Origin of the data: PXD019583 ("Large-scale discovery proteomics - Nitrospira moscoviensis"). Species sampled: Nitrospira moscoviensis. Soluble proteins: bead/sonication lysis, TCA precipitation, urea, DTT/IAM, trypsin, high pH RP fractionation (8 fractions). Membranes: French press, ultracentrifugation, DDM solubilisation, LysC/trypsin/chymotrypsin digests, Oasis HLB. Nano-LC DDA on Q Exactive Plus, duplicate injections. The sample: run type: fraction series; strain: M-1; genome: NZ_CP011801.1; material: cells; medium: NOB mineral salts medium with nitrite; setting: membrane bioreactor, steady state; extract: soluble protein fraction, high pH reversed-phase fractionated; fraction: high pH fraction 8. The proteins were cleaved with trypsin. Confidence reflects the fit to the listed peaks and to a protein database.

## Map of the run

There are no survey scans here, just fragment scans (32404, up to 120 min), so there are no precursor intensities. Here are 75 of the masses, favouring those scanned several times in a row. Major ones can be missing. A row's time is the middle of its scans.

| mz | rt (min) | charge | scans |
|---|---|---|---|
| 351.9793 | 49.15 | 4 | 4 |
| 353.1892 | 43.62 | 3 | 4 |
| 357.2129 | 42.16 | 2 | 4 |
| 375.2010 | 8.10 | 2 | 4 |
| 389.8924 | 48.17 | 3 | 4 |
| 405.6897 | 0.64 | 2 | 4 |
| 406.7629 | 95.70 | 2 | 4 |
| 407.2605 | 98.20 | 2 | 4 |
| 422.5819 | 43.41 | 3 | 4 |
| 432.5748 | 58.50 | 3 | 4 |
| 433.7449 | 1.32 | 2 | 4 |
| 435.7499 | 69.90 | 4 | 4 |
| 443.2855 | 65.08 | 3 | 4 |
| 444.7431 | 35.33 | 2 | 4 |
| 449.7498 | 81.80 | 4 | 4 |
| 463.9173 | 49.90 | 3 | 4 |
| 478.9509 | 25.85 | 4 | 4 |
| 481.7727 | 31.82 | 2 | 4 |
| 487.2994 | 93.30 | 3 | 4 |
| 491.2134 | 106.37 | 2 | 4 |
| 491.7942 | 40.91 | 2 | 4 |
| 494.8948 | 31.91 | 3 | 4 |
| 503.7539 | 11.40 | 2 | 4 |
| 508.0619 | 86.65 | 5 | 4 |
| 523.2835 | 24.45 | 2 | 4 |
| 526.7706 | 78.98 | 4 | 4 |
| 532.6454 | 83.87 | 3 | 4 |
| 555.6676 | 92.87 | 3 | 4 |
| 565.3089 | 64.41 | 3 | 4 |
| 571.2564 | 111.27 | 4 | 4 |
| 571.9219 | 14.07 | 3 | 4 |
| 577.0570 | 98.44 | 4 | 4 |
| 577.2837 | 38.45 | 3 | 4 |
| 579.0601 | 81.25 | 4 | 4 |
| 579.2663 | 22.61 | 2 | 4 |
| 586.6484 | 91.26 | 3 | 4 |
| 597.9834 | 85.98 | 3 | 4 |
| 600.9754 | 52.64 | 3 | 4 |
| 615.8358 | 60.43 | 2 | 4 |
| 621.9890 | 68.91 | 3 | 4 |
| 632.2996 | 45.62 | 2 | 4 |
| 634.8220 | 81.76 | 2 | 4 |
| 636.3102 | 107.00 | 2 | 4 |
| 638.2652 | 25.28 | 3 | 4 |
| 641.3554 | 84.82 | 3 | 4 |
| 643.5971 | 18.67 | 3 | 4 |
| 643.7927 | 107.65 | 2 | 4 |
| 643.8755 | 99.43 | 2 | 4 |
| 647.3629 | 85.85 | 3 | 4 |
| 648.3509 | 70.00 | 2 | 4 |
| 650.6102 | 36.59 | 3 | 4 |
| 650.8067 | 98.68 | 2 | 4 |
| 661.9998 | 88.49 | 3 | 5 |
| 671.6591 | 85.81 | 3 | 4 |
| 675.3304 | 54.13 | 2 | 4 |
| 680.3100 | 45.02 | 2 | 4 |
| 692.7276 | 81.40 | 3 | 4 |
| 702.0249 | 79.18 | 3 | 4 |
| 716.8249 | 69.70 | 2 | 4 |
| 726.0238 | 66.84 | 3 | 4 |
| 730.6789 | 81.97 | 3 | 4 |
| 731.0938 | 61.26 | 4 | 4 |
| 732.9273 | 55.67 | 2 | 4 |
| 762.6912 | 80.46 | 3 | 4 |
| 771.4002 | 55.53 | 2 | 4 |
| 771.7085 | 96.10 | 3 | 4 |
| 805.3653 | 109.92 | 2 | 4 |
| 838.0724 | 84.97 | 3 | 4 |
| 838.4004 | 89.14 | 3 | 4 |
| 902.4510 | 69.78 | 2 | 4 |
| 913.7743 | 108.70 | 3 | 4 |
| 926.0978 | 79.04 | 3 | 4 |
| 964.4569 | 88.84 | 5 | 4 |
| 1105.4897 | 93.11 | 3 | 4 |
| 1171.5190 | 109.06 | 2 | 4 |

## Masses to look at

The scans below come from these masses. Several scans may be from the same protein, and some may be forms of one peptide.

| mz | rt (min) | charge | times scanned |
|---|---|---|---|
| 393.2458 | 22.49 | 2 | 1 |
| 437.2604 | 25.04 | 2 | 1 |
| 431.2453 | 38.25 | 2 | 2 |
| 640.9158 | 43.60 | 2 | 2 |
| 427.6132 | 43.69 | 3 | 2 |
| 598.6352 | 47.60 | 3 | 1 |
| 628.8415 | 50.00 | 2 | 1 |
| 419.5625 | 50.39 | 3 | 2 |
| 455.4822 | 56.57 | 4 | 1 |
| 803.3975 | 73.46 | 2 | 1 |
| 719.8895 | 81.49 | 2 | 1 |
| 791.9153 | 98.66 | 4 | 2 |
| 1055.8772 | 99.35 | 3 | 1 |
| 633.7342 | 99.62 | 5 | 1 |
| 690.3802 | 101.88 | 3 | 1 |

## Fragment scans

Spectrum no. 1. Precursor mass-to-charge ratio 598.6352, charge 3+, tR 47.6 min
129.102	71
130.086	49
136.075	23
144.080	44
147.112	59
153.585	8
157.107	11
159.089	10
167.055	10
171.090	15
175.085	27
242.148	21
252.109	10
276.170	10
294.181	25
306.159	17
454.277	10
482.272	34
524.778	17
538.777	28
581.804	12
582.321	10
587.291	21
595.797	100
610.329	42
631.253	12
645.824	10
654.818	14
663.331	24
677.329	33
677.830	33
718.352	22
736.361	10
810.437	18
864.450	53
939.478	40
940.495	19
Assigned peaks: 147.112 -> y1 +K, 294.181 -> y2 +F, 718.352 -> y5 +NYF, 482.272 -> b4, 610.329 -> b5 +Q, 810.437 -> b7 +LS, 939.478 -> b8 +E, 538.777 -> b9 2+ +H, 595.797 -> b10 2+ +N, 677.329 -> b11 2+ +Y, 129.102 -> y1-H2O, 130.086 -> y1-NH3, 276.170 -> y2-H2O, 587.291 -> y4-NH3, 454.277 -> a4, 242.148 -> internal-QL, 252.109 -> internal-HN, 136.075 -> immonium Y, 677.830 -> b11 2+ isotope
Possible identities: {"RPVEQLSEHNYFFK": "secure"}

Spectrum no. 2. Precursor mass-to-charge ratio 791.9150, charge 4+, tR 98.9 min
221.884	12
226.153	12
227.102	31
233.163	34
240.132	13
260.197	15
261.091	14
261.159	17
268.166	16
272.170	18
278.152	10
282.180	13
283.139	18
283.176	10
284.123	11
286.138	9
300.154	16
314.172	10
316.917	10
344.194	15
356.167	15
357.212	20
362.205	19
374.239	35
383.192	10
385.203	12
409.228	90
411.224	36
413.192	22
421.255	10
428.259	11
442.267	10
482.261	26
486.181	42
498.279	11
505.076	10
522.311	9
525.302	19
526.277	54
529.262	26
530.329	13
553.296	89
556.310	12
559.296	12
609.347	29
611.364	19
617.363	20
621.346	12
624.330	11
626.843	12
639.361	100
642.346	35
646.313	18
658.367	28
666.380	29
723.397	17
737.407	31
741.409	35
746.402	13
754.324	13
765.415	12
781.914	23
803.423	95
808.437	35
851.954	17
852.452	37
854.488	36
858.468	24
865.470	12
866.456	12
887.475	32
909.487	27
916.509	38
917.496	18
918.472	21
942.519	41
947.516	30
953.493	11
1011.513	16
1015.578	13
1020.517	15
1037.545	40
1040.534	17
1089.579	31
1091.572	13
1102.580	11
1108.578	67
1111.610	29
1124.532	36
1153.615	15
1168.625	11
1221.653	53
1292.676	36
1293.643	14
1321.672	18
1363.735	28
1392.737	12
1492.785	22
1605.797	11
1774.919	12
Assigned peaks: 409.228 -> y3 +PHR, 522.311 -> y4 +L, 609.347 -> y5 +S, 737.407 -> y6 +Q, 808.437 -> y7 +A, 909.487 -> y8 +T, 1037.545 -> y9 +Q, 1108.578 -> y10 +A, 1221.653 -> y11 +I, 1363.735 -> y13 +AA, 1492.785 -> y14 +E, 887.475 -> y17 2+ +PAL, 356.167 -> b3 +FAH, 413.192 -> b4 +G, 526.277 -> b5 +I, 639.361 -> b6 +I, 865.470 -> b8 +PE, 1124.532 -> b11 +SGD, 1020.517 -> y9-NH3, 1091.572 -> y10-NH3, 621.346 -> b6-H2O, 498.279 -> a5, 611.364 -> a6, 268.166 -> internal-PAV, 282.180 -> internal-PAL, 284.123 -> internal-DPA, 314.172 -> internal-ALE, 383.192 -> internal-DPAV, 411.224 -> internal-PALE, 421.255 -> internal-HGII, 482.261 -> internal-PALEA, 486.181 -> internal-PESGD, 553.296 -> internal-PALEAA
Possible identities: {"FAHGIIPESGDPAVPALEAAIAQTAQSLPHR": "secure"}

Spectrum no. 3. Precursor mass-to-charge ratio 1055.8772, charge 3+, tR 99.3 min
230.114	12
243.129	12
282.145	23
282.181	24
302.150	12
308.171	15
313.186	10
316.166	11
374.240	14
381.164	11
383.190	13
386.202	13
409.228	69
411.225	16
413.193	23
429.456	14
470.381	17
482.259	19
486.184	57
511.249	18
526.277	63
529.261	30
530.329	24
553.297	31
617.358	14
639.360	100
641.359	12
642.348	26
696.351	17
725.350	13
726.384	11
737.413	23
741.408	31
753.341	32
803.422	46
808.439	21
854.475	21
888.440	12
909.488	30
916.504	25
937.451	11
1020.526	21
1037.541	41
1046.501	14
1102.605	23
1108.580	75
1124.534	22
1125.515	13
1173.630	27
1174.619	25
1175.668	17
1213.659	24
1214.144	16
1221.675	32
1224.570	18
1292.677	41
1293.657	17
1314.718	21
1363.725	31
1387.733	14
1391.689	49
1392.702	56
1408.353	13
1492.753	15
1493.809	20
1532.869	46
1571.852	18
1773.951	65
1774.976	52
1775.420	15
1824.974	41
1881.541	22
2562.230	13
Assigned peaks: 409.228 -> y3 +PHR, 737.413 -> y6 +QSL, 808.439 -> y7 +A, 909.488 -> y8 +T, 1037.541 -> y9 +Q, 1108.580 -> y10 +A, 1221.675 -> y11 +I, 1363.725 -> y13 +AA, 1773.951 -> y17, 413.193 -> b4, 526.277 -> b5 +I, 639.360 -> b6 +I, 1124.534 -> b11, 1391.689 -> b14 +PAV, 696.351 -> b14 2+, 1020.526 -> y9-NH3, 282.181 -> internal-PAL, 308.171 -> internal-HGI, 313.186 -> internal-IAQ, 383.190 -> internal-DPAV, 411.225 -> internal-PALE, 482.259 -> internal-PALEA, 486.184 -> internal-PESGD, 553.297 -> internal-PALEAA, 1392.702 -> b14 isotope
Possible identities: {"FAHGIIPESGDPAVPALEAAIAQTAQSLPHR at M+1": "probable"}

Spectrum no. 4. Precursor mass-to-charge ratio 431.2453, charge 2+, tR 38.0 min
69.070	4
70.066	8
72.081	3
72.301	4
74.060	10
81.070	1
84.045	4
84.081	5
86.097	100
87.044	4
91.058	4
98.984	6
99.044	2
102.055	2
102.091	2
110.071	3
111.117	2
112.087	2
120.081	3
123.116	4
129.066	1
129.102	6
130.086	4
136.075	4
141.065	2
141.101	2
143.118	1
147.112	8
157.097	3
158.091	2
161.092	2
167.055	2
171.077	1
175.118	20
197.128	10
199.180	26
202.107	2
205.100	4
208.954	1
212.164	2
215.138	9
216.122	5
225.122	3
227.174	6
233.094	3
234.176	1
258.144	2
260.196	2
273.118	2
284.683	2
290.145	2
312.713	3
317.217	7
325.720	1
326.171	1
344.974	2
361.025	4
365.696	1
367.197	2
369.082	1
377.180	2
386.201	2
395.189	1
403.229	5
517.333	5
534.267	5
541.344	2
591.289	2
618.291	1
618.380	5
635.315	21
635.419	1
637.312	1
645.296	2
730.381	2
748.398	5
Assigned peaks: 175.118 -> y1 +R, 290.145 -> y2 +D, 403.229 -> y3 +I, 534.267 -> y4 +M, 635.315 -> y5 +T, 748.398 -> y6 +L, 227.174 -> b2 +IL, 158.091 -> y1-NH3, 273.118 -> y2-NH3, 386.201 -> y3-NH3, 618.291 -> y5-NH3, 365.696 -> y6-H2O 2+, 199.180 -> a2, 197.128 -> internal-LT-H2O, 205.100 -> internal-TM-CO, 215.138 -> internal-LT, 233.094 -> internal-TM, 74.060 -> immonium T, 86.097 -> immonium L/I, 112.087 -> immonium R-NH3
Possible identities: {"ILTMIDR": "secure"}

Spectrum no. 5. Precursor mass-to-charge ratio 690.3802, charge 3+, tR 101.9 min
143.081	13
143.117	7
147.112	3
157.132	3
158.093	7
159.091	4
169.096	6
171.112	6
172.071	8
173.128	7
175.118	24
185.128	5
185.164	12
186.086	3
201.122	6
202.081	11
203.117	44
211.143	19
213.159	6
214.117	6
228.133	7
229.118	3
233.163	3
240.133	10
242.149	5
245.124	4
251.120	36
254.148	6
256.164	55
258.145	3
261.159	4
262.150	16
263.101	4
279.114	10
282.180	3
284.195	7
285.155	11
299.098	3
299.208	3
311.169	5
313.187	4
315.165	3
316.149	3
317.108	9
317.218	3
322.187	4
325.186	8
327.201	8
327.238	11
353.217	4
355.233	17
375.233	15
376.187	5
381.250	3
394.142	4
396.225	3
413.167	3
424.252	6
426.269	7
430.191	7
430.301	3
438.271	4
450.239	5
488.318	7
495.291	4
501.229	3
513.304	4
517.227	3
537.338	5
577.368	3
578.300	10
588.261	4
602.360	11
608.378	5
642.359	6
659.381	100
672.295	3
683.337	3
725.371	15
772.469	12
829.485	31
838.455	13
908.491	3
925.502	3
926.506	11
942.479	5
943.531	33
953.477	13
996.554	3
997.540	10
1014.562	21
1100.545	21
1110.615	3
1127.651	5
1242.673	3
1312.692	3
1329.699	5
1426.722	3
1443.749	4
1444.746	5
Assigned peaks: 175.118 -> y1 +R, 262.150 -> y2 +S, 375.233 -> y3 +L, 488.318 -> y4 +L, 602.360 -> y5 +N, 659.381 -> y6 +G, 772.469 -> y7 +I, 829.485 -> y8 +G, 943.531 -> y9 +N, 1014.562 -> y10 +A, 1127.651 -> y11 +L, 1242.673 -> y12 +D, 1329.699 -> y13 +S, 1443.749 -> y14 +N, 143.081 -> b2 +AA, 256.164 -> b3 +L, 355.233 -> b4 +V, 426.269 -> b5 +A, 513.304 -> b6 +S, 942.479 -> b10, 158.093 -> y1-NH3, 245.124 -> y2-NH3, 642.359 -> y6-NH3, 926.506 -> y9-NH3, 996.554 -> y10-H2O, 997.540 -> y10-NH3, 1110.615 -> y11-NH3, 1426.722 -> y14-NH3, 495.291 -> b6-H2O, 608.378 -> b7-H2O, 327.238 -> a4, 143.117 -> internal-VA-CO, 157.132 -> internal-AL-CO, 171.112 -> internal-VA, 172.071 -> internal-NG, 173.128 -> internal-SI-CO, 185.128 -> internal-AL, 185.164 -> internal-LV-CO, 186.086 -> internal-AN, 201.122 -> internal-SI, 202.081 -> internal-NS, 213.159 -> internal-LV, 228.133 -> internal-IN, 229.118 -> internal-DL, 240.133 -> internal-VAS-H2O, 258.145 -> internal-VAS, 284.195 -> internal-ALV, 285.155 -> internal-NGI, 299.098 -> internal-NSD-H2O, 315.165 -> internal-SIN, 316.149 -> internal-SDL, 317.108 -> internal-NSD, 430.191 -> internal-INSD, 1444.746 -> y14 isotope
Possible identities: {"AALVASINSDLANGIGNLLSR": "secure"}

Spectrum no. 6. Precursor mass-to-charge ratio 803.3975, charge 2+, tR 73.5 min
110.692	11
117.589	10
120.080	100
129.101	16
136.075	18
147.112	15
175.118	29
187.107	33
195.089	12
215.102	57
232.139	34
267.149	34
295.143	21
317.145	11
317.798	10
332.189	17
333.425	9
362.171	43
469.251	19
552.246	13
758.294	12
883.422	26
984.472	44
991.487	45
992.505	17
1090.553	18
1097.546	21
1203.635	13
Assigned peaks: 147.112 -> y1 +K, 332.189 -> y3 +GQ, 469.251 -> y4 +H, 883.422 -> y8, 984.472 -> y9 +T, 1097.546 -> y10 +L, 215.102 -> b2 +DV, 362.171 -> b3 +F, 129.101 -> y1-H2O, 187.107 -> a2, 195.089 -> internal-HG, 267.149 -> internal-FF-CO, 295.143 -> internal-FF, 120.080 -> immonium F
Possible identities: {"DVFFLTGLDEHGQK": "secure"}

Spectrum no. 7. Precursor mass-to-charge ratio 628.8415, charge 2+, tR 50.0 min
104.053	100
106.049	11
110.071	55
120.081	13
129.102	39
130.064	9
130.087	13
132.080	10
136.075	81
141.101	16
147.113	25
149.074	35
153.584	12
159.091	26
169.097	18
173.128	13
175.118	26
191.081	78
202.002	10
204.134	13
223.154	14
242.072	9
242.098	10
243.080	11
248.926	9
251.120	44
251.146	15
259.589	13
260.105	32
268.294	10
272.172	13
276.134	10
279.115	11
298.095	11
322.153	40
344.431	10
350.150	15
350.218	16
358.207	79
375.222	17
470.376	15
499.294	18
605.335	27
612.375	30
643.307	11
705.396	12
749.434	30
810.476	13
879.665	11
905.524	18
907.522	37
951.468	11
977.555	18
Assigned peaks: 147.113 -> y1 +K, 204.134 -> y2 +G, 810.476 -> y8, 907.522 -> y9 +P, 350.150 -> b2 +YW, 129.102 -> y1-H2O, 130.087 -> y1-NH3, 322.153 -> a2, 350.218 -> internal-VHL, 605.335 -> internal-PASVHL, 110.071 -> immonium H, 136.075 -> immonium Y, 159.091 -> immonium W
Possible identities: {"YWPASVHLVGK": "probable"}

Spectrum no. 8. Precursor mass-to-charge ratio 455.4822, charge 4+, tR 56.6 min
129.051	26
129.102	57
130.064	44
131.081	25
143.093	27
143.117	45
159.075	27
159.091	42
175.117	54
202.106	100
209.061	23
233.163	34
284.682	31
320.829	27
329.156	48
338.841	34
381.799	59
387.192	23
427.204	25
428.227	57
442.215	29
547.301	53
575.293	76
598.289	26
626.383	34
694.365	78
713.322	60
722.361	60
Assigned peaks: 598.289 -> y5, 713.322 -> y6 +D, 442.215 -> y8 2+ +GL, 329.156 -> b3 +GRD, 428.227 -> b4 +V, 575.293 -> b5 +F, 722.361 -> b6 +F, 129.102 -> y1-H2O, 547.301 -> a5, 694.365 -> a6
Possible identities: {"GRDVFFLTGLDEHGQK": "probable"}

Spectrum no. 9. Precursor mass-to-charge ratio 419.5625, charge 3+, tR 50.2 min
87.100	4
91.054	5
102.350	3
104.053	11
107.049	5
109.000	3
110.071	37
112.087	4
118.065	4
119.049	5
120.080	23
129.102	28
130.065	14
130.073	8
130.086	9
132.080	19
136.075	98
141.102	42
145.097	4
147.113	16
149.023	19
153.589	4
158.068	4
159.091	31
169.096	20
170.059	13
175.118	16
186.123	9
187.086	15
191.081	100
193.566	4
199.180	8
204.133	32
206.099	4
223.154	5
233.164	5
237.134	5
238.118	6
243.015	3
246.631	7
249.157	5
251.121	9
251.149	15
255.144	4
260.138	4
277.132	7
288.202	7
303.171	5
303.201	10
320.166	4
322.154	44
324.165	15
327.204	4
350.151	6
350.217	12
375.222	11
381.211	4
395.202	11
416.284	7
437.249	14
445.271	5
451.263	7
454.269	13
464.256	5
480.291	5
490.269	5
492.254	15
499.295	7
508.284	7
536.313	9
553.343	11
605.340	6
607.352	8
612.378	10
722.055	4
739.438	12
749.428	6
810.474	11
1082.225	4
The same neutral mass as scan 7, in a different charge state and at about the same time. Shared peaks include that scan's b2, y1, y2 and y8.
Assigned peaks: 147.113 -> y1 +K, 204.133 -> y2 +G, 303.201 -> y3 +V, 416.284 -> y4 +L, 553.343 -> y5 +H, 739.438 -> y7 +SV, 810.474 -> y8 +A, 454.269 -> y9 2+ +P, 350.151 -> b2 +YW, 129.102 -> y1-H2O, 130.086 -> y1-NH3, 186.123 -> y2-H2O, 536.313 -> y5-NH3, 322.154 -> a2, 324.165 -> internal-SVH, 350.217 -> internal-VHL, 395.202 -> internal-ASVH, 437.249 -> internal-SVHL, 492.254 -> internal-PASVH, 605.340 -> internal-PASVHL, 110.071 -> immonium H, 136.075 -> immonium Y, 159.091 -> immonium W
Possible identities: {"YWPASVHLVGK": "secure"}

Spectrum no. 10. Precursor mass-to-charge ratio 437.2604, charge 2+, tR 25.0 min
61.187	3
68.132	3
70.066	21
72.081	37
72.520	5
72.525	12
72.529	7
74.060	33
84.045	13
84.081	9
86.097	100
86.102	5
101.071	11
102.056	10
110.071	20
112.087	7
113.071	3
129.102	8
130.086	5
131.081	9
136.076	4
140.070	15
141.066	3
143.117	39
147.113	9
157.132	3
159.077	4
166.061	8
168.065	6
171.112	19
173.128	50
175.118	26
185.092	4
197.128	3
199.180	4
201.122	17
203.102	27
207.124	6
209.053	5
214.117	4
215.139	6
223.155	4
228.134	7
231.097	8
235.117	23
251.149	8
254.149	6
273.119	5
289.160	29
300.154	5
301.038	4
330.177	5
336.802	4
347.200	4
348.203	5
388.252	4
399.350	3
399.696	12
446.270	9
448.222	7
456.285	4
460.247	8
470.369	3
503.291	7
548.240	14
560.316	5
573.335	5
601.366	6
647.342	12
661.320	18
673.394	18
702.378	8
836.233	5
Assigned peaks: 175.118 -> y1 +R, 347.200 -> y3 +TA, 446.270 -> y4 +V, 560.316 -> y5 +N, 673.394 -> y6 +L, 201.122 -> b2 +TV, 330.177 -> y3-NH3, 74.060 -> a1, 173.128 -> a2, 72.081 -> immonium V, 86.097 -> immonium L/I, 112.087 -> immonium R-NH3
Possible identities: {"TVLNVTAR": "secure"}
Probable co-eluting peptide: AVEIAVDR (2+, m/z 436.74): 171.112 -> b2, 300.154 -> b3, 460.247 -> y4, 573.335 -> y5, 702.378 -> y6

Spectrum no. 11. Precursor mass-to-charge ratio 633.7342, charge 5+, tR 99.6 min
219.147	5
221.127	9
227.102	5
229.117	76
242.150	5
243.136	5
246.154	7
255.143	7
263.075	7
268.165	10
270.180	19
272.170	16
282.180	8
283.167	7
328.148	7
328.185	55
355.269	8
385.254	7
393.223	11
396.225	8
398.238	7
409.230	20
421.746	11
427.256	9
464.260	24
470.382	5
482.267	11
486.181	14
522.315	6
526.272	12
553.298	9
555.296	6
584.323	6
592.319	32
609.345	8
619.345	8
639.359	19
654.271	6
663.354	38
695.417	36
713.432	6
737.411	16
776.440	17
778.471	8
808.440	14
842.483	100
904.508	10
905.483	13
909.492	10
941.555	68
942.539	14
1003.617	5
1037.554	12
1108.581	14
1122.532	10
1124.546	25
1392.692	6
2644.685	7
Same neutral mass as scan 2, at another charge. The peaks in common include scan 2's y3, y4, y5, y6, y7, y8, y9 and y10.
Assigned peaks: 409.230 -> y3 +PHR, 522.315 -> y4 +L, 609.345 -> y5 +S, 737.411 -> y6 +Q, 808.440 -> y7 +A, 909.492 -> y8 +T, 1037.554 -> y9 +Q, 1108.581 -> y10 +A, 526.272 -> b5, 639.359 -> b6 +I, 1124.546 -> b11, 592.319 -> y5-NH3, 268.165 -> internal-PAV, 282.180 -> internal-PAL, 486.181 -> internal-PESGD, 553.298 -> internal-PALEAA
Possible identities: {"FAHGIIPESGDPAVPALEAAIAQTAQSLPHR": "probable"}
Probable co-eluting peptide: LGVIGAGPIGC[Carbamidomethyl]ELAQAFAR (3+, m/z 634.01): 246.154 -> y2, 270.180 -> b3, 393.223 -> y3, 464.260 -> y4, 663.354 -> y6, 776.440 -> y7, 905.483 -> y8, 1122.532 -> y10

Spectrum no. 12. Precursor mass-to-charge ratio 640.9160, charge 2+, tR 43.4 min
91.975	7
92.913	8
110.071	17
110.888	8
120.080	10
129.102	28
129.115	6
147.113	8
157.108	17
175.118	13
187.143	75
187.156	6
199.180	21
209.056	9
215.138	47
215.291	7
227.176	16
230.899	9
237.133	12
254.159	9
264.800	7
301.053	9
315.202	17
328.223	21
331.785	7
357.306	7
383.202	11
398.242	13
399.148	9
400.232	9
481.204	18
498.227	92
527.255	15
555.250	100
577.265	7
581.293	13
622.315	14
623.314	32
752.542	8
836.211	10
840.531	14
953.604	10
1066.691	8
Assigned peaks: 147.113 -> y1 +K, 315.202 -> y3 +PA, 840.531 -> y8, 953.604 -> y9 +I, 1066.691 -> y10 +I, 215.138 -> b2 +TI, 328.223 -> b3 +I, 129.102 -> y1-H2O, 187.143 -> a2, 398.242 -> internal-IVAN
Possible identities: {"TIIIVANLKPAK": "probable"}

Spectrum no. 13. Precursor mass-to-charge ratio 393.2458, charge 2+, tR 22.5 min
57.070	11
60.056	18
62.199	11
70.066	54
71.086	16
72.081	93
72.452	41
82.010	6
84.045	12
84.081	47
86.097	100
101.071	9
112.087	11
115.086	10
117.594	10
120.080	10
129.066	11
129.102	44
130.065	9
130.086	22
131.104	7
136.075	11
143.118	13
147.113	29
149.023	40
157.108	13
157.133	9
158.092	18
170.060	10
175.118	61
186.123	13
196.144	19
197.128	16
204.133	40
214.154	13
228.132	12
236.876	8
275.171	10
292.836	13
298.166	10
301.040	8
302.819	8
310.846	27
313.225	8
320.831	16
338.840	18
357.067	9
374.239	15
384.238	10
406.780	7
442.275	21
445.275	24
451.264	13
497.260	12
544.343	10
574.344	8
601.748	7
Assigned peaks: 147.113 -> y1 +K, 204.133 -> y2 +G, 374.239 -> y4 +GI, 445.275 -> y5 +A, 544.343 -> y6 +V, 129.102 -> y1-H2O, 130.086 -> y1-NH3, 186.123 -> y2-H2O, 451.264 -> b5-H2O, 101.071 -> a1, 214.154 -> a2, 313.225 -> a3, 384.238 -> p-H2O 2+, 228.132 -> internal-VAG, 72.081 -> immonium V, 84.045 -> immonium Q-NH3, 84.081 -> immonium K-NH3, 86.097 -> immonium L/I
Possible identities: {"QIVAGIGK": "secure"}

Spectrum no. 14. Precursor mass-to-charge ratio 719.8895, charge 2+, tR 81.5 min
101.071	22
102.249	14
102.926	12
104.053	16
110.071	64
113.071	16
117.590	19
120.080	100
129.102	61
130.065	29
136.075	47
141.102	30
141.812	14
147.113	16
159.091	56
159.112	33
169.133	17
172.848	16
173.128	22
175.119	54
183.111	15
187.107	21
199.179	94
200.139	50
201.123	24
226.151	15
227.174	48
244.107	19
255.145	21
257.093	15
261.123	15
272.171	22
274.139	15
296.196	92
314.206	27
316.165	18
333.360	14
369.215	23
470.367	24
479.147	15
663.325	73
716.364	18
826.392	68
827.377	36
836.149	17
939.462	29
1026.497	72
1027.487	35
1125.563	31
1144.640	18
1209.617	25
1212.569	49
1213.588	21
Assigned peaks: 175.119 -> y1 +R, 272.171 -> y2 +P, 663.325 -> y5 +PYM, 826.392 -> y6 +Y, 939.462 -> y7 +I, 1026.497 -> y8 +S, 1125.563 -> y9 +V, 227.174 -> b2 +LL, 314.206 -> b3 +S, 255.145 -> y2-NH3, 296.196 -> b3-H2O, 199.179 -> a2, 274.139 -> internal-SVS, 104.053 -> immonium M, 136.075 -> immonium Y
Possible identities: {"LLSVSIYPYMPR": "secure"}

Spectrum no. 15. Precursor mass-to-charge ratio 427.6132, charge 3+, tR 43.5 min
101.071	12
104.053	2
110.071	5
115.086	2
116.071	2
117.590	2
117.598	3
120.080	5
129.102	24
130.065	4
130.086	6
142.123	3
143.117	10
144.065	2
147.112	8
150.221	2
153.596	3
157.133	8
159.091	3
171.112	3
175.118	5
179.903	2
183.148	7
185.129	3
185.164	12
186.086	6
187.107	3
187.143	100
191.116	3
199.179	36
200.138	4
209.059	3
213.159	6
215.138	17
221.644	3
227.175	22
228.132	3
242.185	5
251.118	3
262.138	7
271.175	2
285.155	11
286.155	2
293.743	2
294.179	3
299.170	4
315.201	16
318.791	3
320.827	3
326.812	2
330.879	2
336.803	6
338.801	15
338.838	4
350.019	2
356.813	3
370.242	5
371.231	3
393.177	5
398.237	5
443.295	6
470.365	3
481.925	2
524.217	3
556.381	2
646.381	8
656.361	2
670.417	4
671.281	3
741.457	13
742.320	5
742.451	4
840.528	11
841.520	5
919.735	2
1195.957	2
Same neutral mass as scan 12, at another charge and at about the same time. Recurring here: scan 12's b2, y1, y3 and y8.
Assigned peaks: 147.112 -> y1 +K, 315.201 -> y3 +PA, 443.295 -> y4 +K, 556.381 -> y5 +L, 670.417 -> y6 +N, 741.457 -> y7 +A, 371.231 -> y7 2+, 840.528 -> y8 +V, 215.138 -> b2 +TI, 129.102 -> y1-H2O, 130.086 -> y1-NH3, 200.138 -> y2-H2O, 187.143 -> a2, 285.155 -> internal-VAN, 299.170 -> internal-ANL, 398.237 -> internal-IVAN
Possible identities: {"TIIIVANLKPAK": "secure"}

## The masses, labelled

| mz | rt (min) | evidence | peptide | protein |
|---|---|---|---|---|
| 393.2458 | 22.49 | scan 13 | QIVAGIGK | metG |
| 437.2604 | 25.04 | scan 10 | TVLNVTAR | metG |
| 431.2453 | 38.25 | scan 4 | ILTMIDR | metG |
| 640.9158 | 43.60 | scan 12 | TIIIVANLKPAK | metG |
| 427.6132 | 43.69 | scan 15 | TIIIVANLKPAK | metG |
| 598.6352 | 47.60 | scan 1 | RPVEQLSEHNYFFK | metG |
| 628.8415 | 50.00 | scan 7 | YWPASVHLVGK | metG |
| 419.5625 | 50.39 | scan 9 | YWPASVHLVGK | metG |
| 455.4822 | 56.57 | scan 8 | GRDVFFLTGLDEHGQK | metG |
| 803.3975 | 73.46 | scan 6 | DVFFLTGLDEHGQK | metG |
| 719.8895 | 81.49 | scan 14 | LLSVSIYPYMPR | metG |
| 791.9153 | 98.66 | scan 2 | FAHGIIPESGDPAVPALEAAIAQTAQSLPHR | metG |
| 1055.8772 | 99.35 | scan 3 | FAHGIIPESGDPAVPALEAAIAQTAQSLPHR at M+1 | metG |
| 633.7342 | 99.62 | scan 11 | FAHGIIPESGDPAVPALEAAIAQTAQSLPHR | metG |
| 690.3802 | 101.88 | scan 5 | AALVASINSDLANGIGNLLSR | metG |

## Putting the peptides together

- Scans 1, 2, 3, 4, 5, 6, 7, 8, 9, 10, 11, 12, 13, 14 and 15: 11 peptides of Methionine--tRNA ligase (metG, A0A0K2GGT8). These scans cover residues 42-57, 151-164, 253-263, 342-400, 448-455, 459-470, 598-605 and 616-627 of its 662 residues.